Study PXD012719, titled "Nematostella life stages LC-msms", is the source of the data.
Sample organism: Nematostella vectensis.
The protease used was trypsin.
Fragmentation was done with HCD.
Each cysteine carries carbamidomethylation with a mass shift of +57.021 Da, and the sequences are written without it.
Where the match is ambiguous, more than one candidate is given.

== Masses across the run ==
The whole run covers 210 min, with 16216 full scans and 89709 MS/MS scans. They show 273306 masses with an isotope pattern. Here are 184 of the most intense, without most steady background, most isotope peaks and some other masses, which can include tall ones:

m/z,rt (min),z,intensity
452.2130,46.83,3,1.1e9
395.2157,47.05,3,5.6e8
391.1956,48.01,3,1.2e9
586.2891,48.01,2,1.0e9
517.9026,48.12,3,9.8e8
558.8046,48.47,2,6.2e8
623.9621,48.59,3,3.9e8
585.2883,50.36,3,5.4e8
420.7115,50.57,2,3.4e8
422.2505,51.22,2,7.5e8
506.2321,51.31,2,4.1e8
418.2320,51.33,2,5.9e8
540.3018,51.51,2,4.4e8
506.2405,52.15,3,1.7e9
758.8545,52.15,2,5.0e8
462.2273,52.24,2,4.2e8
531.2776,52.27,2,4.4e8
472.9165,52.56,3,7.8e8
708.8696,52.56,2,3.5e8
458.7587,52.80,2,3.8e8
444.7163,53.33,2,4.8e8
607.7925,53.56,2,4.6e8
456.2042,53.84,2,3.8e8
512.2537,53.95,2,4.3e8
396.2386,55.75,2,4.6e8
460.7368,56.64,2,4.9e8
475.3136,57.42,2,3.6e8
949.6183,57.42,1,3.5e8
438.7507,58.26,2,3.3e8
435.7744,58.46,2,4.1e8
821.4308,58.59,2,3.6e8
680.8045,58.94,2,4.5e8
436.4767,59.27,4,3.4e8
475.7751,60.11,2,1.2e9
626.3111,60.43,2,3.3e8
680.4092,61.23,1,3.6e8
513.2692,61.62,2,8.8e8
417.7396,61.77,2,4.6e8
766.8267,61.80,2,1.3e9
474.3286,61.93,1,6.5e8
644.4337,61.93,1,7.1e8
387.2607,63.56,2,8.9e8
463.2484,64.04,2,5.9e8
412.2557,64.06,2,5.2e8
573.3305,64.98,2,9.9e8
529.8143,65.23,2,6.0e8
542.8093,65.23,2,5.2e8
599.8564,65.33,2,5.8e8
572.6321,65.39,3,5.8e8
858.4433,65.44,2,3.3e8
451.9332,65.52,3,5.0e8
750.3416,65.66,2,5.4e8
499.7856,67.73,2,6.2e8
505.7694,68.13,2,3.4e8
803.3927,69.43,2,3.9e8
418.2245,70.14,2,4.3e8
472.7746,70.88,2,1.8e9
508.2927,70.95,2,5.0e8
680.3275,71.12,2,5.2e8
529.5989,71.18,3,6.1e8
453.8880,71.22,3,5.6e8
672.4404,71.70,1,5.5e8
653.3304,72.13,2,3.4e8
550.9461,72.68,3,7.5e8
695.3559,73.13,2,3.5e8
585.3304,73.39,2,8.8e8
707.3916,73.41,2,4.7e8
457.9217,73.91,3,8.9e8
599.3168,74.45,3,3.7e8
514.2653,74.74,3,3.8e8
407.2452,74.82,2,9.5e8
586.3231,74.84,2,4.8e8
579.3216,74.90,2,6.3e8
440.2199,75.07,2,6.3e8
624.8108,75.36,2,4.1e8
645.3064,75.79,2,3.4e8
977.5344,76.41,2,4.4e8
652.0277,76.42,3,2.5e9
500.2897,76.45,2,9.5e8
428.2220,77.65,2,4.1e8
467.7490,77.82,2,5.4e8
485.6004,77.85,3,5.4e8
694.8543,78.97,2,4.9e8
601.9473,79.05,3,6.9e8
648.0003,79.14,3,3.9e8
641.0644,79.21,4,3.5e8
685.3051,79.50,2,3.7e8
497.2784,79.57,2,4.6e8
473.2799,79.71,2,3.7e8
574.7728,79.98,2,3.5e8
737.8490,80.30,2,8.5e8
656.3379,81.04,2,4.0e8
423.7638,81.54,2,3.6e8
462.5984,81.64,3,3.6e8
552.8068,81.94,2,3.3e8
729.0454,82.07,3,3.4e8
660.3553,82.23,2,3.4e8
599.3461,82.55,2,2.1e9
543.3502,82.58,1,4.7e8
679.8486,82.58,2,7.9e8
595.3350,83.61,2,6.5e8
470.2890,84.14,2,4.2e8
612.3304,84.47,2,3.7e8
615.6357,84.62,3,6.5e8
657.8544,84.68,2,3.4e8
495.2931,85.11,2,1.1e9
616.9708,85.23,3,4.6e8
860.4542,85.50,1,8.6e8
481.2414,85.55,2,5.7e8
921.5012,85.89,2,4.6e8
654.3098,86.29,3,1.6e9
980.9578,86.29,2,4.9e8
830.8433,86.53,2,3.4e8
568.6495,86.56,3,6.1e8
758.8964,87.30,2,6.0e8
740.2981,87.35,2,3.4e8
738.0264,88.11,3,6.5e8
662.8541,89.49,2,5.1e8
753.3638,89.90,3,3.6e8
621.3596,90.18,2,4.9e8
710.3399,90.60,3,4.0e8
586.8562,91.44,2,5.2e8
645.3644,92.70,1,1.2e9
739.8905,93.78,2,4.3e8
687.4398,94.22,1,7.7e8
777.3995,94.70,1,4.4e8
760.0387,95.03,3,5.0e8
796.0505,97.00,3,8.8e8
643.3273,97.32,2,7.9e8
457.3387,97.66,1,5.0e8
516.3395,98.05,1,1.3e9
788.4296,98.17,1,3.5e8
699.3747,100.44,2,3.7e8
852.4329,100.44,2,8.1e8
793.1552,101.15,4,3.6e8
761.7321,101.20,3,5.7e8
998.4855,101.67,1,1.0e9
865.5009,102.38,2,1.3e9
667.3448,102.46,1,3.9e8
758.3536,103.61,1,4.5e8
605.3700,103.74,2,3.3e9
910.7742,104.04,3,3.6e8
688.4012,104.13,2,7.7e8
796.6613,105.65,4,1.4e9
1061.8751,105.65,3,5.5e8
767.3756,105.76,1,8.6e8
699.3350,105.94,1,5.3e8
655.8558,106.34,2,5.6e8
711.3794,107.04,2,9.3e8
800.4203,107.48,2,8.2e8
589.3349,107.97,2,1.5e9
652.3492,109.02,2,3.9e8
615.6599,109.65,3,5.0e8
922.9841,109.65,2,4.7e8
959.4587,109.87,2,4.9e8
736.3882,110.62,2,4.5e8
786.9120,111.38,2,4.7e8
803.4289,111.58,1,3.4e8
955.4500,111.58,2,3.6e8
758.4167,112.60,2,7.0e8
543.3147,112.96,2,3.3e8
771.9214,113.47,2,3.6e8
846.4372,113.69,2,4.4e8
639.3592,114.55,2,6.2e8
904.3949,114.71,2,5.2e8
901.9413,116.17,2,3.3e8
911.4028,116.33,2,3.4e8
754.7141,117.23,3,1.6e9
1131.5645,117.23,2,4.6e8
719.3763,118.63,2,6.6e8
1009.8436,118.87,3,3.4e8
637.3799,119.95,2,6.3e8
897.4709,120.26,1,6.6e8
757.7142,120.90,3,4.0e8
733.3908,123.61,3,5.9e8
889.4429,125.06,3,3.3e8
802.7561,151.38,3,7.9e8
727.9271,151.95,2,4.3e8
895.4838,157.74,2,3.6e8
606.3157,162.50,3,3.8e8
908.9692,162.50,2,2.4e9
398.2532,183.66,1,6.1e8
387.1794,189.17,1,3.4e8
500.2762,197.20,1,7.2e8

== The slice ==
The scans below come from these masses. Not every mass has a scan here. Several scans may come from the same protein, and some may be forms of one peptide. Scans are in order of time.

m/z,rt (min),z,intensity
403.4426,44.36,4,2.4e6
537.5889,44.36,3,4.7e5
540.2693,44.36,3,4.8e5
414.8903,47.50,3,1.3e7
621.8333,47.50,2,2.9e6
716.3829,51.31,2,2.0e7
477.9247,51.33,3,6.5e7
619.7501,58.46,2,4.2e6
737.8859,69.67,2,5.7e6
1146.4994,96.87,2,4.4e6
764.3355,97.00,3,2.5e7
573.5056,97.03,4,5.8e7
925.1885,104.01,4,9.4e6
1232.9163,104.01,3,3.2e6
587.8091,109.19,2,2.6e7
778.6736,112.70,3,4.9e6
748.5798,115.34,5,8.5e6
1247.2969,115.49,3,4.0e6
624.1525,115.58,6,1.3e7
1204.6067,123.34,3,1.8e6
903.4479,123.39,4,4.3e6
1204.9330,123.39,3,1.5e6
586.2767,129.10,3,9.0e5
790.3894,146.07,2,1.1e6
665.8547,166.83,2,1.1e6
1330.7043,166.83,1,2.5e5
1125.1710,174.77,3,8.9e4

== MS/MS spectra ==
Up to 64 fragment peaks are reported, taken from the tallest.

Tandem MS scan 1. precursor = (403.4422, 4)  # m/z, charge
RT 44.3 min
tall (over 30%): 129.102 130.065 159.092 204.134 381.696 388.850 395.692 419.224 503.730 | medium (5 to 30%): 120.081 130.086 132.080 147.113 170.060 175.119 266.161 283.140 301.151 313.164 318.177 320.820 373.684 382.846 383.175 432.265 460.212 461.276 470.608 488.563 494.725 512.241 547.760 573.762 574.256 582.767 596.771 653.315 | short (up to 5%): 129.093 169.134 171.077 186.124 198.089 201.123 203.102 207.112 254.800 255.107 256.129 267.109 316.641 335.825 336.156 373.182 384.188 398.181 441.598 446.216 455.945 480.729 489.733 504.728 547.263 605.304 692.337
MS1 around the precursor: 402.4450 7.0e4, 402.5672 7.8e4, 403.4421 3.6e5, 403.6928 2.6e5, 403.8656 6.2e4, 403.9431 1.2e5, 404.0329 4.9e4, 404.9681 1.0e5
Best hit: HKCNIHESWTNGK 99%
Source protein: Alpha actinin (NEMVEDRAFT_v1g206855, A7S4X0)
Assigned peaks:
- 129.102: y1-H2O
- 130.086: y1-NH3
- 147.113: y1
- 159.092: immonium W
- 186.124: y2-H2O
- 204.134: y2
- 266.161: b2
- 267.109: HE internal
- 301.151: y3-NH3
- 318.177: y3
- 336.156: b8 3+
- 395.692: b6 2+
- 398.181: b9 3+
- 419.224: y4
- 460.212: b7 2+
- 494.725: b8-H2O 2+
- 503.730: b8 2+
- 596.771: b9 2+
- 605.304: y5
- 653.315: b5
- 692.337: y6

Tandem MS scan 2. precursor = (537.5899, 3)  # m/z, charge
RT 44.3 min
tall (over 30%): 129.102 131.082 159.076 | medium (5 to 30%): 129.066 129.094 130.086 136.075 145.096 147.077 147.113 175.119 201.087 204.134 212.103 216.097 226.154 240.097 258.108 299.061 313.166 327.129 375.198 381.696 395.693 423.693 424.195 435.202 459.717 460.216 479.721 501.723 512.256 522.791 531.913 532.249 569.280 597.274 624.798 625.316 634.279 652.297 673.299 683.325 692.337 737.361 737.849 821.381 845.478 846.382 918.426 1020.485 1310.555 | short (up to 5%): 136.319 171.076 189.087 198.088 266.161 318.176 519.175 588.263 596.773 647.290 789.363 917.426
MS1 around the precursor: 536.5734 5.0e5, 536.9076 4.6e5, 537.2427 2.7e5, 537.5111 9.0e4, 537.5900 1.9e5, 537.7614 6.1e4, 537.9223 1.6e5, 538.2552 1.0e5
Same neutral mass as scan 1, at another charge and at about the same time. The peaks in common include scan 1's b2, b6 2+, b7 2+, b9 2+, y1, y2, y3 and y6.
Best hit: HKCNIHESWTNGK 99%
Source protein: Alpha actinin (NEMVEDRAFT_v1g206855, A7S4X0)
Assigned peaks:
- 129.102: y1-H2O
- 130.086: y1-NH3
- 147.113: y1
- 204.134: y2
- 266.161: b2
- 318.176: y3
- 395.693: b6 2+
- 460.216: b7 2+
- 479.721: y8 2+
- 531.913: prec-NH3 3+
- 532.249: prec-NH3 3+ isotope
- 588.263: b9-NH3 2+
- 596.773: b9 2+
- 647.290: b10 2+
- 673.299: y11 2+
- 692.337: y6
- 737.361: y12 2+
- 821.381: y7

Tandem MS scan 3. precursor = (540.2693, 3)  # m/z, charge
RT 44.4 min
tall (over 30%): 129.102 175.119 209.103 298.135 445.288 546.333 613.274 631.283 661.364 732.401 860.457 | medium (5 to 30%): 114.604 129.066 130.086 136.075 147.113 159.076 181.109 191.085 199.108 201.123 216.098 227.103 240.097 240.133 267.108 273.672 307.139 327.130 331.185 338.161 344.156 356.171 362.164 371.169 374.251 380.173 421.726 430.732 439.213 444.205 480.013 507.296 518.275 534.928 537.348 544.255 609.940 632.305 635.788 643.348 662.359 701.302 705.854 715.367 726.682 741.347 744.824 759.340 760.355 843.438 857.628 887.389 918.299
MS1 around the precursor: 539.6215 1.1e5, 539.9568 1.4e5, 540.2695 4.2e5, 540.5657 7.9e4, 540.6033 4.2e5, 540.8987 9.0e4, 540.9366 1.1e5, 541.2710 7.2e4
Best hit: HAFTSSQQADTAAKR 99%
Source protein: Alpha actinin (NEMVEDRAFT_v1g206855, A7S4X0)
Assigned peaks:
- 175.119: y1
- 181.109: a2
- 209.103: b2
- 216.098: SQ internal
- 273.672: y5 2+
- 307.139: b6-H2O 2+
- 331.185: y6 2+
- 338.161: b3-H2O
- 344.156: SQQ internal
- 356.171: b3
- 371.169: b7-H2O 2+
- 374.251: y3
- 380.173: b7 2+
- 421.726: y8-H2O 2+
- 430.732: y8 2+
- 439.213: b4-H2O
- 444.205: b8 2+
- 445.288: y4
- 544.255: b5
- 546.333: y5
- 613.274: b6-H2O
- 631.283: b6
- 643.348: y6-H2O
- 661.364: y6
- 705.854: y13 2+
- 715.367: y7-NH3
- 732.401: y7
- 759.340: b7
- 843.438: y8-NH3
- 860.457: y8

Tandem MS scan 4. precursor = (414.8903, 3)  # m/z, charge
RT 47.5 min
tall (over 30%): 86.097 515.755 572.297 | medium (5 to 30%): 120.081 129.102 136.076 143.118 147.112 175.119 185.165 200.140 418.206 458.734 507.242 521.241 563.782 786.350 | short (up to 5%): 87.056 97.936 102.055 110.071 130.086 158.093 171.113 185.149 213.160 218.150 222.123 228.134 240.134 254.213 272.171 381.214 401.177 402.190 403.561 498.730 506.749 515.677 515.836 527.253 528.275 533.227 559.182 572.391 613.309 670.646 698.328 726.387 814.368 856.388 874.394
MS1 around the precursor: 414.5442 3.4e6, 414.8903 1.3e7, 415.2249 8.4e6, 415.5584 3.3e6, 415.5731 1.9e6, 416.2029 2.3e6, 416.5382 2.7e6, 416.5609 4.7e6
Best hit: VLNINRDNER 99%
Source protein: Alpha actinin (NEMVEDRAFT_v1g206855, A7S4X0)
Assigned peaks:
- 86.097: immonium L/I
- 87.056: immonium N
- 102.055: immonium E
- 158.093: y1-NH3
- 175.119: y1
- 185.165: a2
- 200.140: LN-CO internal
- 213.160: b2
- 228.134: LN internal
- 401.177: y3-NH3
- 402.190: y6 2+
- 418.206: y3
- 458.734: y7 2+
- 506.749: y8-H2O 2+
- 507.242: y8-NH3 2+
- 515.755: y8 2+
- 533.227: y4
- 563.782: y9-NH3 2+
- 572.297: y9 2+
- 786.350: y6-NH3

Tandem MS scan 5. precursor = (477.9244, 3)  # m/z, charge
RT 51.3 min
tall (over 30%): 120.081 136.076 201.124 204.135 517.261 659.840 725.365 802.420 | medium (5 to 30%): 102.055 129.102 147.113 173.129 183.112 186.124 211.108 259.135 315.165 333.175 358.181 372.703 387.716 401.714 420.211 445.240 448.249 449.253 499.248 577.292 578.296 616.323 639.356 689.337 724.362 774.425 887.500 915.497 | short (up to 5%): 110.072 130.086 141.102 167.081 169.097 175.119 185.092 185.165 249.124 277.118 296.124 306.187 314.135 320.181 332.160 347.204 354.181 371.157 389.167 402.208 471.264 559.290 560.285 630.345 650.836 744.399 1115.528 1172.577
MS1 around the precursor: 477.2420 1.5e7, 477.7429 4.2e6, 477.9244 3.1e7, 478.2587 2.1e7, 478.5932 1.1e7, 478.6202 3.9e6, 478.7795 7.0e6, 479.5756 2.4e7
Best hit: LSNRPAYLPSEGK 99%
Source protein: Alpha actinin (NEMVEDRAFT_v1g206855, A7S4X0)
Assigned peaks:
- 102.055: immonium E
- 129.102: y1-H2O
- 130.086: y1-NH3
- 136.076: immonium Y
- 141.102: PA-CO internal
- 147.113: y1
- 167.081: PS-H2O internal
- 169.097: PA internal
- 173.129: a2
- 183.112: b2-H2O
- 185.092: PS internal
- 186.124: y2-H2O
- 201.124: b2
- 204.135: y2
- 259.135: y5 2+
- 296.124: PSE-H2O internal
- 314.135: PSE internal
- 315.165: b3
- 320.181: b6 2+
- 332.160: PAY internal
- 333.175: y3
- 358.181: SNR internal
- 371.157: PSEG internal
- 401.714: b7 2+
- 420.211: y4
- 449.253: b8-H2O 2+
- 471.264: b4
- 499.248: y5-H2O
- 517.261: y5
- 616.323: y11 2+
- 630.345: y6
- 639.356: b6
- 650.836: y12-H2O 2+
- 659.840: y12 2+
- 774.425: a7
- 802.420: b7
- 915.497: b8

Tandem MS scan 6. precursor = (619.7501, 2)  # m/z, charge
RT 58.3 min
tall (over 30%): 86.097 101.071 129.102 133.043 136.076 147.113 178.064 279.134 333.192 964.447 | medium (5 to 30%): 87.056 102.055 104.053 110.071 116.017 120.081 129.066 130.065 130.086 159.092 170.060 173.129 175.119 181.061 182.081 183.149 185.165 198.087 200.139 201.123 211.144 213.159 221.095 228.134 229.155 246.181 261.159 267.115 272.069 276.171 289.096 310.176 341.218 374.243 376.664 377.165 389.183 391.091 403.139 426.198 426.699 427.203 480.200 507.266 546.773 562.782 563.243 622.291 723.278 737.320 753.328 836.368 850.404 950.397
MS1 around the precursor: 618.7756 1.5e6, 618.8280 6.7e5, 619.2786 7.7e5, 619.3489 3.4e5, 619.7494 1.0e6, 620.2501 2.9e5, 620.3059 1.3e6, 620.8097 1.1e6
Best hit: CQNICDDWK 99%
Source protein: Alpha actinin (NEMVEDRAFT_v1g206855, A7S4X0)
Assigned peaks:
- 86.097: immonium L/I
- 87.056: immonium N
- 101.071: immonium Q
- 129.102: y1-H2O
- 130.086: y1-NH3
- 133.043: a1
- 147.113: y1
- 159.092: immonium W
- 272.069: b2-NH3
- 289.096: b2
- 333.192: y2
- 391.091: CDD internal
- 403.139: b3
- 563.243: y4
- 723.278: y5
- 836.368: y6
- 950.397: y7

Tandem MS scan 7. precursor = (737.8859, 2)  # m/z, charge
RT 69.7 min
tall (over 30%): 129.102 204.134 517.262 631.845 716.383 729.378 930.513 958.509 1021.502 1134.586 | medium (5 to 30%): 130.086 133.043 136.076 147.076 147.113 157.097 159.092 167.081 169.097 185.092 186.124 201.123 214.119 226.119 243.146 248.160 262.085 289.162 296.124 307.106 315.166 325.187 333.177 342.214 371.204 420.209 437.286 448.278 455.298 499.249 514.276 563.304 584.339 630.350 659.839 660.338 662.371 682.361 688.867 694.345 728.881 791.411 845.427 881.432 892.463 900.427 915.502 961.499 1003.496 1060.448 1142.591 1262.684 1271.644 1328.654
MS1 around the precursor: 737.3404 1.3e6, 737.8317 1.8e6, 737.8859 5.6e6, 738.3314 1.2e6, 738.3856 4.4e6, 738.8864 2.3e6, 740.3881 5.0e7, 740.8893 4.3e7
Against scan 5, the neutral mass is about 43.01 Da heavier. Recurring here: that scan's y1, y2, y3, y4, y5, y6 and y12 2+. Moved by the same mass: scan 5's b4 to 514.276, b6 to 682.361, b7 to 845.427, b8 to 958.509.
Best hit: (carb)-LSNRPAYLPSEGK 90%
Source protein: Alpha actinin (NEMVEDRAFT_v1g206855, A7S4X0)
Assigned peaks:
- 129.102: a1
- 130.086: y1-NH3
- 136.076: immonium Y
- 147.113: y1
- 157.097: b1
- 167.081: PS-H2O internal
- 169.097: PA internal
- 185.092: PS internal
- 186.124: y2-H2O
- 204.134: y2
- 226.119: b2-H2O
- 315.166: y3-H2O
- 333.177: y3
- 420.209: y4
- 499.249: y5-H2O
- 514.276: b4
- 517.262: y5
- 630.350: y6
- 659.839: y12 2+
- 660.338: y12 2+ isotope
- 682.361: b6
- 728.881: prec-H2O 2+
- 729.378: prec-NH3 2+
- 845.427: b7
- 930.513: a8
- 958.509: b8
- 961.499: y9
- 1142.591: b10
- 1271.644: b11
- 1328.654: b12

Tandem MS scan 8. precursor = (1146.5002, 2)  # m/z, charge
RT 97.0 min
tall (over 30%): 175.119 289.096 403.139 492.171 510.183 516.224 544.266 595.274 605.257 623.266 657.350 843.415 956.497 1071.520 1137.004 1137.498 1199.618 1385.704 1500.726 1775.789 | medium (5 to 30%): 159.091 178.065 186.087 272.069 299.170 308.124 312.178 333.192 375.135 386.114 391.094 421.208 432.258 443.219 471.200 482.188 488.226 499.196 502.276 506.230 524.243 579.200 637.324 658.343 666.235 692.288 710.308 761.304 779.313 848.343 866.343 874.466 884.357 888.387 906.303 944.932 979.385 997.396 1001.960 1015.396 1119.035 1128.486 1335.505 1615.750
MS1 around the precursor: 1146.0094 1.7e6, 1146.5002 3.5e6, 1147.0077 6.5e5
Best hit: CQNICDDWKDLGELTMHR picked at isotope +1 99%
Source protein: Alpha actinin (NEMVEDRAFT_v1g206855, A7S4X0)
Assigned peaks:
- 159.091: immonium W
- 175.119: y1
- 272.069: b2-NH3
- 289.096: b2
- 312.178: y2
- 386.114: b3-NH3
- 391.094: CDD internal
- 403.139: b3
- 443.219: y3
- 488.226: a4
- 499.196: b4-NH3
- 516.224: b4
- 544.266: y4
- 657.350: y5
- 843.415: y7
- 906.303: b7
- 944.932: y15 2+
- 956.497: y8
- 1001.960: y16 2+
- 1071.520: y9
- 1137.004: prec-H2O 2+
- 1137.498: prec-NH3 2+
- 1199.618: y10
- 1335.505: b10
- 1385.704: y11
- 1500.726: y12
- 1615.750: y13
- 1775.789: y14

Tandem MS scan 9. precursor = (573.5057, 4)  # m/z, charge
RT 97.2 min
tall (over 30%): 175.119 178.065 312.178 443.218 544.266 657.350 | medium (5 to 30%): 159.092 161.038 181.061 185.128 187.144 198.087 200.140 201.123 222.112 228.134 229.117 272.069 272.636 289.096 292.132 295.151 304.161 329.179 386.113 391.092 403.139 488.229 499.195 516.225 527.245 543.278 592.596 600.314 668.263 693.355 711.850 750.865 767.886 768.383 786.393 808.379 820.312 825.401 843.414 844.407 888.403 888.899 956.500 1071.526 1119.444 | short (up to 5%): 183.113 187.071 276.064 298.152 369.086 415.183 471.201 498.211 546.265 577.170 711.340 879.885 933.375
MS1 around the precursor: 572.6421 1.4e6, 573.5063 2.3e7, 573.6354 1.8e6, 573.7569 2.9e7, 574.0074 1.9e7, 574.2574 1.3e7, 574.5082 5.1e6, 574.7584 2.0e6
Best hit: CQNICDDWKDLGELTMHR 99%
Source protein: Alpha actinin (NEMVEDRAFT_v1g206855, A7S4X0)
Assigned peaks:
- 159.092: immonium W
- 175.119: y1
- 187.071: GE internal
- 200.140: NI-CO internal
- 201.123: DL-CO internal
- 222.112: y3 2+
- 228.134: NI internal
- 229.117: DL internal
- 272.069: b2-NH3
- 272.636: y4 2+
- 276.064: CD internal
- 289.096: b2
- 295.151: y2-NH3
- 312.178: y2
- 329.179: y5 2+
- 386.113: b3-NH3
- 391.092: CDD internal
- 403.139: b3
- 415.183: DLGE internal
- 443.218: y3
- 488.229: a4
- 498.211: b4-H2O
- 499.195: b4-NH3
- 516.225: b4
- 544.266: y4
- 577.170: CDDW internal
- 592.596: y14 3+
- 600.314: y10 2+
- 657.350: y5
- 668.263: b10 2+
- 693.355: y11 2+
- 750.865: y12 2+
- 768.383: y6-H2O
- 786.393: y6
- 808.379: y13 2+
- 825.401: y7-H2O
- 843.414: y7
- 879.885: y14-NH3 2+
- 888.403: y14 2+
- 888.899: y14 2+ isotope
- 956.500: y8
- 1071.526: y9

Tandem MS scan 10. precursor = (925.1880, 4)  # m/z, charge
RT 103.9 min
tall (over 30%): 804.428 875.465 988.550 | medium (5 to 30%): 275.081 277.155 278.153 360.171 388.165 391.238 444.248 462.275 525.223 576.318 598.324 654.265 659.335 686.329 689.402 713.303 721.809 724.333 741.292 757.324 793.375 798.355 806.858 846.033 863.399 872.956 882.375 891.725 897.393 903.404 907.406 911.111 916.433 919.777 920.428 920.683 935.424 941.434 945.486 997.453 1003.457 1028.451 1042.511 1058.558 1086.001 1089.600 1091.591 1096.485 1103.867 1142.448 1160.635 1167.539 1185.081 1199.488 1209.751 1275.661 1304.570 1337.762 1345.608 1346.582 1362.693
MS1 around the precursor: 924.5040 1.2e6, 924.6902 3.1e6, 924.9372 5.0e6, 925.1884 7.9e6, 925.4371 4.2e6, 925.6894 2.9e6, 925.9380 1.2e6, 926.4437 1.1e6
Best hit: CNIHESWTNGKDAVLSKDDYSDATLADINALMK picked at isotope +2 99%
Source protein: Alpha actinin (NEMVEDRAFT_v1g206855, A7S4X0)
Assigned peaks:
- 275.081: b2
- 278.153: y2
- 360.171: a3
- 388.165: b3
- 391.238: y3
- 444.248: LSKD internal
- 462.275: y4
- 525.223: b4
- 576.318: y5
- 654.265: b5
- 689.402: y6
- 713.303: b12-NH3 2+
- 721.809: b12 2+
- 724.333: b19 3+
- 741.292: b6
- 757.324: b13 2+
- 798.355: b14-NH3 2+
- 804.428: y7
- 806.858: b14 2+
- 846.033: b22 3+
- 863.399: b15 2+
- 875.465: y8
- 903.404: b24 3+
- 920.428: prec-NH3 4+
- 920.683: prec-NH3 4+ isotope
- 988.550: y9
- 1042.511: y19 2+
- 1086.001: b19 2+
- 1089.600: y10
- 1160.635: y11
- 1185.081: y22 2+
- 1199.488: b10
- 1275.661: y12
- 1362.693: y13

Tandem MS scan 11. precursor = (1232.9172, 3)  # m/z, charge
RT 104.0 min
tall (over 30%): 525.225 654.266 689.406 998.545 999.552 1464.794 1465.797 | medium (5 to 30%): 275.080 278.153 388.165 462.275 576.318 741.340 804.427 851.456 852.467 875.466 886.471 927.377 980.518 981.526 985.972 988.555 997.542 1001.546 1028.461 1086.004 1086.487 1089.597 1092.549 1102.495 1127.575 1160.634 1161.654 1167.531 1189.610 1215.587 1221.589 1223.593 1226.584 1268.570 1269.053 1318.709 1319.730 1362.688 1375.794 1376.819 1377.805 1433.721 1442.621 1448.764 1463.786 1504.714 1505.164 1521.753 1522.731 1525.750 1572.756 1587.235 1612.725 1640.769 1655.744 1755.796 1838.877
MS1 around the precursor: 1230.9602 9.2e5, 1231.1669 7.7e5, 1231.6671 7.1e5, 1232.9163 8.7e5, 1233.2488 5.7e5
Best hit: CNIHESWTNGKDAVLSKDDYSDATLADINALMK picked at isotope +1 98%
Source protein: Alpha actinin (NEMVEDRAFT_v1g206855, A7S4X0)
Assigned peaks:
- 275.080: b2
- 278.153: y2
- 388.165: b3
- 462.275: y4
- 525.225: b4
- 576.318: y5
- 654.266: b5
- 689.406: y6
- 804.427: y7
- 875.466: y8
- 927.377: b7
- 985.972: y18 2+
- 988.555: y9
- 1086.004: b19 2+
- 1089.597: y10
- 1127.575: y21 2+
- 1160.634: y11
- 1167.531: b20 2+
- 1226.584: prec-H2O 3+
- 1268.570: b22 2+
- 1362.688: y13
- 1442.621: b12
- 1521.753: y28 2+
- 1525.750: y14
- 1612.725: b14
- 1640.769: y15
- 1755.796: y16

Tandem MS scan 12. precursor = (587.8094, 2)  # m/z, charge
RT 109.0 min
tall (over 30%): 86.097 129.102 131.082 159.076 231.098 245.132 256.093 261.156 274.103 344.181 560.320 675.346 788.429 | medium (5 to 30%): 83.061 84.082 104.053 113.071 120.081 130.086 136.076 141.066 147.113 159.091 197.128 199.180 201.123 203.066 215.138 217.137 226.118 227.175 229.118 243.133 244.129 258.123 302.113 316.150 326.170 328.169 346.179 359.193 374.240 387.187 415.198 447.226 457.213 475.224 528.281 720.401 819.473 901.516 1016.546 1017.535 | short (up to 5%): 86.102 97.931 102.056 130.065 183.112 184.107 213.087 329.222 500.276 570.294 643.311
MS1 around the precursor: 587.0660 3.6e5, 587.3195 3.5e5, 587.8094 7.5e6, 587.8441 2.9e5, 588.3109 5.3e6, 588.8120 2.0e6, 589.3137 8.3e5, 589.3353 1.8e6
Best hit: ASDLLDWINK 99%
Source protein: Alpha actinin (NEMVEDRAFT_v1g206855, A7S4X0)
Assigned peaks:
- 84.082: immonium K-NH3
- 86.097: immonium L/I
- 129.102: y1-H2O
- 130.086: y1-NH3
- 131.082: a2
- 141.066: b2-H2O
- 147.113: y1
- 159.076: b2
- 159.091: immonium W
- 199.180: LL-CO internal
- 201.123: DL-CO internal
- 203.066: SD internal
- 227.175: LL internal
- 229.118: DL internal
- 244.129: y2-NH3
- 256.093: b3-H2O
- 261.156: y2
- 274.103: b3
- 302.113: DW internal
- 316.150: SDL internal
- 359.193: a4
- 374.240: y3
- 387.187: b4
- 415.198: LDW internal
- 500.276: b5
- 528.281: LLDW internal
- 560.320: y4
- 675.346: y5
- 788.429: y6
- 901.516: y7
- 1016.546: y8

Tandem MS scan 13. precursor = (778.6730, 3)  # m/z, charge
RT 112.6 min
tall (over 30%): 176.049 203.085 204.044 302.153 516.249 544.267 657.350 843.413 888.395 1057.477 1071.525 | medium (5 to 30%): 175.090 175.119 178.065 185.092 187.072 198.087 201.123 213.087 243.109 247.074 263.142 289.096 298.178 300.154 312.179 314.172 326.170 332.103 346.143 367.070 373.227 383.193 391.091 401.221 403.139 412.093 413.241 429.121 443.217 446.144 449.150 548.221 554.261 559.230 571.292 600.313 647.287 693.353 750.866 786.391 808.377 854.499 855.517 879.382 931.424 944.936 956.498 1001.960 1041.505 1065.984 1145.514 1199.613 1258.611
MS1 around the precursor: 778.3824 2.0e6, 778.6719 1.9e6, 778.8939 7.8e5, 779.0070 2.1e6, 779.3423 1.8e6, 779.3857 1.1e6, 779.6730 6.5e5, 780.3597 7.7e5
Relative to scan 9, this peptide measures about 43.00 Da heavier. Recurring here: that scan's y7, y8, y9, y10 2+, y11 2+, y12 2+, y13 2+ and y14 2+. Moved by the same mass: that scan's b2 to 332.103, b3 to 446.144, b4 to 559.230.
Best hit: (carb)-CQNICDDWKDLGELTMHR 90%
Source protein: Alpha actinin (NEMVEDRAFT_v1g206855, A7S4X0)
Assigned peaks:
- 175.119: y1
- 176.049: a1
- 187.072: GE internal
- 204.044: b1
- 243.109: QN internal
- 300.154: LGE internal
- 312.179: y2
- 332.103: b2
- 391.091: CDD internal
- 413.241: LGEL internal
- 429.121: b3-NH3
- 443.217: y3
- 446.144: b3
- 544.267: y4
- 559.230: b4
- 600.313: y10 2+
- 657.350: y5
- 693.353: y11 2+
- 750.866: y12 2+
- 786.391: y6
- 808.377: y13 2+
- 843.413: y7
- 879.382: y14-H2O 2+
- 888.395: y14 2+
- 944.936: y15 2+
- 956.498: y8
- 1001.960: y16 2+
- 1057.477: y17-NH3 2+
- 1065.984: y17 2+
- 1071.525: y9
- 1199.613: y10

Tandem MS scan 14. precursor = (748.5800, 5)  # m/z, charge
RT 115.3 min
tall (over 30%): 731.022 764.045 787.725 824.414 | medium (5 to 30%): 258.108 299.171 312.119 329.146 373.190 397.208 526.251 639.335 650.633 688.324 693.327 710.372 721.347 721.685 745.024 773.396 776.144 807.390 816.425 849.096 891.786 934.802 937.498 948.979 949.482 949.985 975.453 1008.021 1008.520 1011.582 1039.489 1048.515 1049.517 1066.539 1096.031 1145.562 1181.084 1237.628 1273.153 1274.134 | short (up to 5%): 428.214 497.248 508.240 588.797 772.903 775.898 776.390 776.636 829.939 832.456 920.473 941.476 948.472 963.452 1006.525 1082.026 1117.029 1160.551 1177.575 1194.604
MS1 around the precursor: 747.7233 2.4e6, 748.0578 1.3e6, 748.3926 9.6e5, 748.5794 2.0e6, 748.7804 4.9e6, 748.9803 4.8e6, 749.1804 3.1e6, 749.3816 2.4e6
Best hit: KHEAFESDLAAHQDRVDQIVAIAQELNALEYSK 90%
Source protein: Alpha actinin (NEMVEDRAFT_v1g206855, A7S4X0)
Assigned peaks:
- 258.108: QE internal
- 299.171: LNA internal
- 329.146: AQE internal
- 397.208: y3
- 428.214: ELNA internal
- 508.240: y4-H2O
- 526.251: y4
- 588.797: y10-H2O 2+
- 639.335: y5
- 693.327: b18 3+
- 710.372: y6
- 731.022: b19 3+
- 764.045: b20 3+
- 787.725: b21 3+
- 807.390: y7-NH3
- 824.414: y7
- 849.096: b23 3+
- 891.786: b24 3+
- 920.473: y8-NH3
- 934.802: b25 3+
- 937.498: y8
- 975.453: b17 2+
- 1039.489: b18 2+
- 1049.517: y9-NH3
- 1066.539: y9
- 1096.031: b19 2+
- 1145.562: b20 2+
- 1177.575: y10-NH3
- 1181.084: b21 2+
- 1194.604: y10
- 1237.628: b22 2+
- 1273.153: b23 2+

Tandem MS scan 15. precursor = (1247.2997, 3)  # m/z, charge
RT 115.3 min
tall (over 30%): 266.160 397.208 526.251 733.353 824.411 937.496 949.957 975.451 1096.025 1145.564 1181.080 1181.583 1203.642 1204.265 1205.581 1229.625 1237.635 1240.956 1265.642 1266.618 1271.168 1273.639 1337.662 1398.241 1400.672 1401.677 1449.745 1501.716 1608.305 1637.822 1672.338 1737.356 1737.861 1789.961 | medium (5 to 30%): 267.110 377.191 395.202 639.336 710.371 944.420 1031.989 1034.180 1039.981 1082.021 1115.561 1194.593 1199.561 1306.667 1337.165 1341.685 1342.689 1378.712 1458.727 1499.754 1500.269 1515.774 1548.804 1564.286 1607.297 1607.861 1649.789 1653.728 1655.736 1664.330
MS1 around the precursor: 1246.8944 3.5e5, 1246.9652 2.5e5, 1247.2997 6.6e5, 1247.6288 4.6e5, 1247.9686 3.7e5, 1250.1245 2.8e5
Best hit: KHEAFESDLAAHQDRVDQIVAIAQELNALEYSK picked at isotope +1 99%
Source protein: Alpha actinin (NEMVEDRAFT_v1g206855, A7S4X0)
Assigned peaks:
- 266.160: b2
- 267.110: HE internal
- 377.191: b3-H2O
- 395.202: b3
- 397.208: y3
- 526.251: y4
- 639.336: y5
- 710.371: y6
- 824.411: y7
- 937.496: y8
- 944.420: b8
- 975.451: b17 2+
- 1096.025: b19 2+
- 1115.561: y30 3+
- 1145.564: b20 2+
- 1181.080: b21 2+
- 1181.583: b21 2+ isotope
- 1194.593: y10
- 1199.561: b11
- 1204.265: y32 3+
- 1237.635: b22 2+
- 1240.956: prec-H2O 3+
- 1265.642: y11
- 1337.165: b24 2+
- 1337.662: b24 2+ isotope
- 1341.685: y24 2+
- 1378.712: y12
- 1398.241: y25 2+
- 1401.677: b25 2+
- 1449.745: y13
- 1548.804: y14
- 1607.297: b29 2+
- 1664.330: y30-NH3 2+
- 1737.356: y31 2+
- 1737.861: y31 2+ isotope
- 1789.961: y16

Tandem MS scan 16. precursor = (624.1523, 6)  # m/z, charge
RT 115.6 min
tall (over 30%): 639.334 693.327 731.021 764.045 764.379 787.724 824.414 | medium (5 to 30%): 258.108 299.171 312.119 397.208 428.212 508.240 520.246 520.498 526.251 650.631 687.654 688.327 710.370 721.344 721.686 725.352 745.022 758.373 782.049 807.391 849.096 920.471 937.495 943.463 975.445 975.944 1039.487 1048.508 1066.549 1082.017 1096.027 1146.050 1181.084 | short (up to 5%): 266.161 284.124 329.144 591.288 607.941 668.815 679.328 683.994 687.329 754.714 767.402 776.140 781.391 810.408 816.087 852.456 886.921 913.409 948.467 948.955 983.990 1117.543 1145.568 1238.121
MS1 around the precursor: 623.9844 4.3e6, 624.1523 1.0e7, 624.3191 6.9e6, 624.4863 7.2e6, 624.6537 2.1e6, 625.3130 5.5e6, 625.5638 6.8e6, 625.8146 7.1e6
Best hit: KHEAFESDLAAHQDRVDQIVAIAQELNALEYSK picked at isotope +1 90%
Source protein: Alpha actinin (NEMVEDRAFT_v1g206855, A7S4X0)
Assigned peaks:
- 258.108: QE internal
- 266.161: b2
- 299.171: LNA internal
- 329.144: AQE internal
- 397.208: y3
- 428.212: ELNA internal
- 508.240: y4-H2O
- 520.246: b9-H2O 2+
- 526.251: y4
- 591.288: b11-H2O 2+
- 639.334: y5
- 668.815: b12 2+
- 693.327: b18 3+
- 710.370: y6
- 731.021: b19 3+
- 764.045: b20 3+
- 764.379: b20 3+ isotope
- 787.724: b21 3+
- 807.391: y7-NH3
- 824.414: y7
- 849.096: b23 3+
- 920.471: y8-NH3
- 937.495: y8
- 1039.487: b18 2+
- 1066.549: y9
- 1096.027: b19 2+
- 1145.568: b20 2+
- 1181.084: b21 2+

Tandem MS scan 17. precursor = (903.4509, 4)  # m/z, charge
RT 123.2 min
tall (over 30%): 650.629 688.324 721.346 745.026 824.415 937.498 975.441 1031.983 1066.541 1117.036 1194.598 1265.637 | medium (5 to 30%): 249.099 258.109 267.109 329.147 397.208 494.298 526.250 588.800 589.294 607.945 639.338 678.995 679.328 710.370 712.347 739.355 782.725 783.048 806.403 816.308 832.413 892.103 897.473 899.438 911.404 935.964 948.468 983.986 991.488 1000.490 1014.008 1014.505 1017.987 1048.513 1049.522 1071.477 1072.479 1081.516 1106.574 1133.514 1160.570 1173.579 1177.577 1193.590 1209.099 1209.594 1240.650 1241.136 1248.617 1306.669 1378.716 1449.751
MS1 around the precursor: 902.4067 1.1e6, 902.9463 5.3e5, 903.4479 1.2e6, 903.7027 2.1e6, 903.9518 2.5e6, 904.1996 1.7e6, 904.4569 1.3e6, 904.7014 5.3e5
Compared with scan 14, the neutral mass is about 128.09 Da lighter. Recurring here: that scan's y3, y4, y5, y6, y7, y8, y9 and y10. Moved by the same mass, divided by the ion's charge: that scan's b17 2+ to 911.404 (b16 2+ here), b18 2+ to 975.441 (b17 2+ here), b18 3+ to 650.629 (b17 3+ here), b19 2+ to 1031.983 (b18 2+ here), b19 3+ to 688.324 (b18 3+ here).
Best hit: HEAFESDLAAHQDRVDQIVAIAQELNALEYSK 99%
Source protein: Alpha actinin (NEMVEDRAFT_v1g206855, A7S4X0)
Assigned peaks:
- 249.099: b2-H2O
- 258.109: QE internal
- 267.109: b2
- 329.147: AQE internal
- 397.208: y3
- 526.250: y4
- 588.800: y10-H2O 2+
- 589.294: y10-NH3 2+
- 607.945: b16 3+
- 639.338: y5
- 650.629: b17 3+
- 688.324: b18 3+
- 710.370: y6
- 721.346: b19 3+
- 745.026: b20 3+
- 782.725: b21 3+
- 806.403: b22 3+
- 816.308: b7
- 824.415: y7
- 892.103: b24 3+
- 911.404: b16 2+
- 937.498: y8
- 975.441: b17 2+
- 991.488: b27 3+
- 1031.983: b18 2+
- 1049.522: y9-NH3
- 1066.541: y9
- 1071.477: b10
- 1072.479: b10 isotope
- 1081.516: b19 2+
- 1117.036: b20 2+
- 1173.579: b21 2+
- 1177.577: y10-NH3
- 1194.598: y10
- 1209.099: b22 2+
- 1209.594: b22 2+ isotope
- 1248.617: y11-NH3
- 1265.637: y11
- 1378.716: y12
- 1449.751: y13

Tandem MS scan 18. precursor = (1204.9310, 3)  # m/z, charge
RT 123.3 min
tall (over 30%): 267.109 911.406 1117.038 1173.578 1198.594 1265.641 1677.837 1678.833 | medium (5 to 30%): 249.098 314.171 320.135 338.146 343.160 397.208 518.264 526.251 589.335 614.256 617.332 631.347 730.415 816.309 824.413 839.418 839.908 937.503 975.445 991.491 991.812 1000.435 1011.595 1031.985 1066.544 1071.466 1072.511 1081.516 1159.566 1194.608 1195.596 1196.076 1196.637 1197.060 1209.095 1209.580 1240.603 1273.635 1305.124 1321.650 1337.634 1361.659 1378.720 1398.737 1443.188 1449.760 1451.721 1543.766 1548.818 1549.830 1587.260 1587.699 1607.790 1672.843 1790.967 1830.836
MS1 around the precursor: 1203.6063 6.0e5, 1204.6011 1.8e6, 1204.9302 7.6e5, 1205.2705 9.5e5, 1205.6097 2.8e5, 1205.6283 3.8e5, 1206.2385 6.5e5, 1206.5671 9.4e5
Best hit: HEAFESDLAAHQDRVDQIVAIAQELNALEYSK picked at isotope +2 99%
Source protein: Alpha actinin (NEMVEDRAFT_v1g206855, A7S4X0)
Assigned peaks:
- 249.098: b2-H2O
- 267.109: b2
- 314.171: ALE internal
- 320.135: b3-H2O
- 338.146: b3
- 343.160: VDQ internal
- 397.208: y3
- 526.251: y4
- 614.256: b5
- 816.309: b7
- 824.413: y7
- 911.406: b16 2+
- 937.503: y8
- 975.445: b17 2+
- 1000.435: b9
- 1031.985: b18 2+
- 1066.544: y9
- 1071.466: b10
- 1072.511: b19-H2O 2+
- 1081.516: b19 2+
- 1117.038: b20 2+
- 1173.578: b21 2+
- 1194.608: y10
- 1198.594: prec-NH3 3+
- 1209.095: b22 2+
- 1265.641: y11
- 1337.634: b24 2+
- 1378.720: y12
- 1449.760: y13
- 1548.818: y14
- 1549.830: y14 isotope
- 1607.790: b29 2+
- 1672.843: y30 2+

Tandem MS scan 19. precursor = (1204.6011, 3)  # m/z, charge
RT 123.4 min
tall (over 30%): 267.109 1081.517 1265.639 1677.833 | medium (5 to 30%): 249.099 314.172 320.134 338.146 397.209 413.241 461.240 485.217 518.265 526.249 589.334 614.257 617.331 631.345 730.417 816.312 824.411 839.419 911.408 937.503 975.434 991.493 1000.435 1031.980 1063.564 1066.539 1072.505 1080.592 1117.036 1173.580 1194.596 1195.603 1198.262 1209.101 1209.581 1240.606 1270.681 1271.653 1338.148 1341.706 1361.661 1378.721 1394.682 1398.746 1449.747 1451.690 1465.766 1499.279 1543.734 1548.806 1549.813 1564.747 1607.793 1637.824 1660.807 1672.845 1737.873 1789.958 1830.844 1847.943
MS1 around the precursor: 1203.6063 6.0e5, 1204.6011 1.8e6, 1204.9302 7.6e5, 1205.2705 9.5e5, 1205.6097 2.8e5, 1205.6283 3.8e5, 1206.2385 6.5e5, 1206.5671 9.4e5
Best hit: HEAFESDLAAHQDRVDQIVAIAQELNALEYSK picked at isotope +1 99%
Source protein: Alpha actinin (NEMVEDRAFT_v1g206855, A7S4X0)
Assigned peaks:
- 249.099: b2-H2O
- 267.109: b2
- 314.172: ALE internal
- 320.134: b3-H2O
- 338.146: b3
- 397.209: y3
- 485.217: b4
- 526.249: y4
- 614.257: b5
- 816.312: b7
- 824.411: y7
- 911.408: b16 2+
- 937.503: y8
- 975.434: b17 2+
- 1000.435: b9
- 1031.980: b18 2+
- 1066.539: y9
- 1072.505: b19-H2O 2+
- 1080.592: y19 2+
- 1081.517: b19 2+
- 1117.036: b20 2+
- 1173.580: b21 2+
- 1194.596: y10
- 1195.603: y10 isotope
- 1198.262: prec-H2O 3+
- 1209.101: b22 2+
- 1265.639: y11
- 1270.681: y22 2+
- 1341.706: y24 2+
- 1378.721: y12
- 1449.747: y13
- 1499.279: y27 2+
- 1548.806: y14
- 1549.813: y14 isotope
- 1607.793: b29 2+
- 1672.845: y30 2+
- 1789.958: y16

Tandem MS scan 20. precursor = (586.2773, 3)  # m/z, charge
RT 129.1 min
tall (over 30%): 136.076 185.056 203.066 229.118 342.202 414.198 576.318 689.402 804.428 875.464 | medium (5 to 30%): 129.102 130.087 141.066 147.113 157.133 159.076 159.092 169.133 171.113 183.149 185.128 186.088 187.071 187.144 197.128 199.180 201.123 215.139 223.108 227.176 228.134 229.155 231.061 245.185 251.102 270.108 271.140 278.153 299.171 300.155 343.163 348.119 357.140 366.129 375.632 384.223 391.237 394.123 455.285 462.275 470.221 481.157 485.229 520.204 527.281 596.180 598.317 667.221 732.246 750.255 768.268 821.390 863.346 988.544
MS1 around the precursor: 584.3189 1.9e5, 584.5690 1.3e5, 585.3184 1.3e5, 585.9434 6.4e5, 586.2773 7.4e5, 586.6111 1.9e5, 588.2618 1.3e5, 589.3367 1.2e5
Best hit: DDYSDATLADINALMK picked at isotope +1 99%
Source protein: Alpha actinin (NEMVEDRAFT_v1g206855, A7S4X0)
Assigned peaks:
- 129.102: y1-H2O
- 130.087: y1-NH3
- 136.076: immonium Y
- 147.113: y1
- 157.133: LA-CO internal
- 159.076: DA-CO internal
- 185.128: LA internal
- 186.088: NA internal
- 187.071: DA internal
- 187.144: TL-CO internal
- 197.128: TL-H2O internal
- 201.123: DI-CO internal
- 203.066: a2
- 215.139: TL internal
- 223.108: YS-CO internal
- 228.134: IN internal
- 229.118: DI internal
- 231.061: b2
- 251.102: YS internal
- 278.153: y2
- 299.171: INA internal
- 300.155: LAD internal
- 343.163: DIN internal
- 366.129: a3
- 391.237: y3
- 394.123: b3
- 414.198: ADIN internal
- 462.275: y4
- 481.157: b4
- 576.318: y5
- 596.180: b5
- 667.221: b6
- 689.402: y6
- 750.255: b7-H2O
- 768.268: b7
- 804.428: y7
- 863.346: b8-H2O
- 875.464: y8
- 988.544: y9

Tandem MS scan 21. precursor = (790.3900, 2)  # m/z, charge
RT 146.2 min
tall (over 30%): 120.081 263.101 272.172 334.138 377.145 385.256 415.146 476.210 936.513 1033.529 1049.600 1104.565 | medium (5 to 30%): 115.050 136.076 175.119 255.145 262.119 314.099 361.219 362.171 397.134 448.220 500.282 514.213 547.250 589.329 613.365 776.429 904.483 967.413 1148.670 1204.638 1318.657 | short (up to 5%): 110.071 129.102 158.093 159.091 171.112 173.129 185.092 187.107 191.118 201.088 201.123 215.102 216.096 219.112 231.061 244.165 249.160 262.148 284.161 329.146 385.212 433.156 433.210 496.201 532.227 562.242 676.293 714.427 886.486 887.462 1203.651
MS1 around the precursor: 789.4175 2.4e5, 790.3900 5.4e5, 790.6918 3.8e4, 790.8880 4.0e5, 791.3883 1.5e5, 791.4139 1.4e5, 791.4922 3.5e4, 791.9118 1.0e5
Best hit: (carb)-AFDVAEQYLDIPR 90%
Source protein: Alpha actinin (NEMVEDRAFT_v1g206855, A7S4X0)
Assigned peaks:
- 115.050: b1
- 120.081: immonium F
- 136.076: immonium Y
- 158.093: y1-NH3
- 171.112: VA internal
- 175.119: y1
- 187.107: DV-CO internal
- 201.088: AE internal
- 215.102: DV internal
- 255.145: y2-NH3
- 262.119: b2
- 263.101: FD internal
- 272.172: y2
- 329.146: AEQ internal
- 362.171: FDV internal
- 377.145: b3
- 385.256: y3
- 433.210: FDVA internal
- 448.220: a4
- 476.210: b4
- 500.282: y4
- 547.250: b5
- 613.365: y5
- 676.293: b6
- 776.429: y6
- 887.462: y7-NH3
- 904.483: y7
- 967.413: b8
- 1033.529: y8
- 1104.565: y9
- 1318.657: y11

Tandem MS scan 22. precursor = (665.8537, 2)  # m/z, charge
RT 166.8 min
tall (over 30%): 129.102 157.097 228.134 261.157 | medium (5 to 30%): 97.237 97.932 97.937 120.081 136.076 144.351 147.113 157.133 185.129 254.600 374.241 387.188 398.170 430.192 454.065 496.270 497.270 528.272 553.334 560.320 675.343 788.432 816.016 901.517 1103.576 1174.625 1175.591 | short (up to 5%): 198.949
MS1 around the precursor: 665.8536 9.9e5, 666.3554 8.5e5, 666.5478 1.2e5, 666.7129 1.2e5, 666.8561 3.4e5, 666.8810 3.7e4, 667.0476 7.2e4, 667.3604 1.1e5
Compared with scan 12, this peptide measures about 156.09 Da heavier. The peaks in common include scan 12's y1, y2, y3, y4, y5, y6 and y7. Shifted by that mass: scan 12's b3 to 430.192 (b4 here).
Best hit: (carb)-LASDLLDWINK 90%
Source protein: Alpha actinin (NEMVEDRAFT_v1g206855, A7S4X0)
Assigned peaks:
- 129.102: a1
- 147.113: y1
- 157.097: b1
- 228.134: b2
- 261.157: y2
- 374.241: y3
- 387.188: ASDL internal
- 430.192: b4
- 560.320: y4
- 675.343: y5
- 788.432: y6
- 901.517: y7
- 1103.576: y9

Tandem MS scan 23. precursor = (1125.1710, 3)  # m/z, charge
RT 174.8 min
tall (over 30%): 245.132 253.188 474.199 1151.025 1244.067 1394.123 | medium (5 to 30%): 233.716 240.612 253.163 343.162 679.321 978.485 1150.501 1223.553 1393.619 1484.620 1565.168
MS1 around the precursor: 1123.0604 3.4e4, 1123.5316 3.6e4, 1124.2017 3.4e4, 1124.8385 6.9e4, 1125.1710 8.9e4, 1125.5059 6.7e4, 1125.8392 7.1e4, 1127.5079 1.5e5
Best hit: unknown

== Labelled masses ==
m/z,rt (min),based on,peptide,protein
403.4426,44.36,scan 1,HKCNIHESWTNGK,Alpha actinin (A7S4X0)
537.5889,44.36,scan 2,HKCNIHESWTNGK,Alpha actinin (A7S4X0)
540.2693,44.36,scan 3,HAFTSSQQADTAAKR,Alpha actinin (A7S4X0)
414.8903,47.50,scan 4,VLNINRDNER,Alpha actinin (A7S4X0)
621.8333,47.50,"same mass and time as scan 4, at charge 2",VLNINRDNER,Alpha actinin (A7S4X0)
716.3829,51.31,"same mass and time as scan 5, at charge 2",LSNRPAYLPSEGK,Alpha actinin (A7S4X0)
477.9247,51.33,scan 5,LSNRPAYLPSEGK,Alpha actinin (A7S4X0)
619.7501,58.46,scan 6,CQNICDDWK,Alpha actinin (A7S4X0)
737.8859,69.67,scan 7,(carb)-LSNRPAYLPSEGK,Alpha actinin (A7S4X0)
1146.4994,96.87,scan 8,CQNICDDWKDLGELTMHR picked at isotope +1,Alpha actinin (A7S4X0)
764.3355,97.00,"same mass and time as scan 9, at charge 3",CQNICDDWKDLGELTMHR,Alpha actinin (A7S4X0)
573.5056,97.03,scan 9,CQNICDDWKDLGELTMHR,Alpha actinin (A7S4X0)
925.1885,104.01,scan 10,CNIHESWTNGKDAVLSKDDYSDATLADINALMK picked at isotope +2,Alpha actinin (A7S4X0)
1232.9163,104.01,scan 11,CNIHESWTNGKDAVLSKDDYSDATLADINALMK picked at isotope +1,Alpha actinin (A7S4X0)
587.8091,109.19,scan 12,ASDLLDWINK,Alpha actinin (A7S4X0)
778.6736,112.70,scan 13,(carb)-CQNICDDWKDLGELTMHR,Alpha actinin (A7S4X0)
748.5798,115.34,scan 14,KHEAFESDLAAHQDRVDQIVAIAQELNALEYSK,Alpha actinin (A7S4X0)
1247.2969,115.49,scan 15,KHEAFESDLAAHQDRVDQIVAIAQELNALEYSK picked at isotope +1,Alpha actinin (A7S4X0)
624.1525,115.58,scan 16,KHEAFESDLAAHQDRVDQIVAIAQELNALEYSK picked at isotope +1,Alpha actinin (A7S4X0)
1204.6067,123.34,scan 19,HEAFESDLAAHQDRVDQIVAIAQELNALEYSK picked at isotope +1,Alpha actinin (A7S4X0)
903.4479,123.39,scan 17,HEAFESDLAAHQDRVDQIVAIAQELNALEYSK,Alpha actinin (A7S4X0)
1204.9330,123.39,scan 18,HEAFESDLAAHQDRVDQIVAIAQELNALEYSK picked at isotope +2,Alpha actinin (A7S4X0)
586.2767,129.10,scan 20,DDYSDATLADINALMK picked at isotope +1,Alpha actinin (A7S4X0)
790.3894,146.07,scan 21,(carb)-AFDVAEQYLDIPR,Alpha actinin (A7S4X0)
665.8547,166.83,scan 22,(carb)-LASDLLDWINK,Alpha actinin (A7S4X0)
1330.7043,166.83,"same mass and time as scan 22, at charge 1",(carb)-LASDLLDWINK,Alpha actinin (A7S4X0)
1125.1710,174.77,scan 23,unassigned,-

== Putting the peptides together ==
- Scans 1, 2, 3, 4, 5, 6, 7, 8, 9, 10, 11, 12, 13, 14, 15, 16, 17, 18, 19, 20, 21 and 22: 13 peptides of Alpha actinin (NEMVEDRAFT_v1g206855, A7S4X0). These scans cover residues 204-216, 243-257, 261-270, 278-288, 343-355, 397-464 and 472-489 of its 896 residues.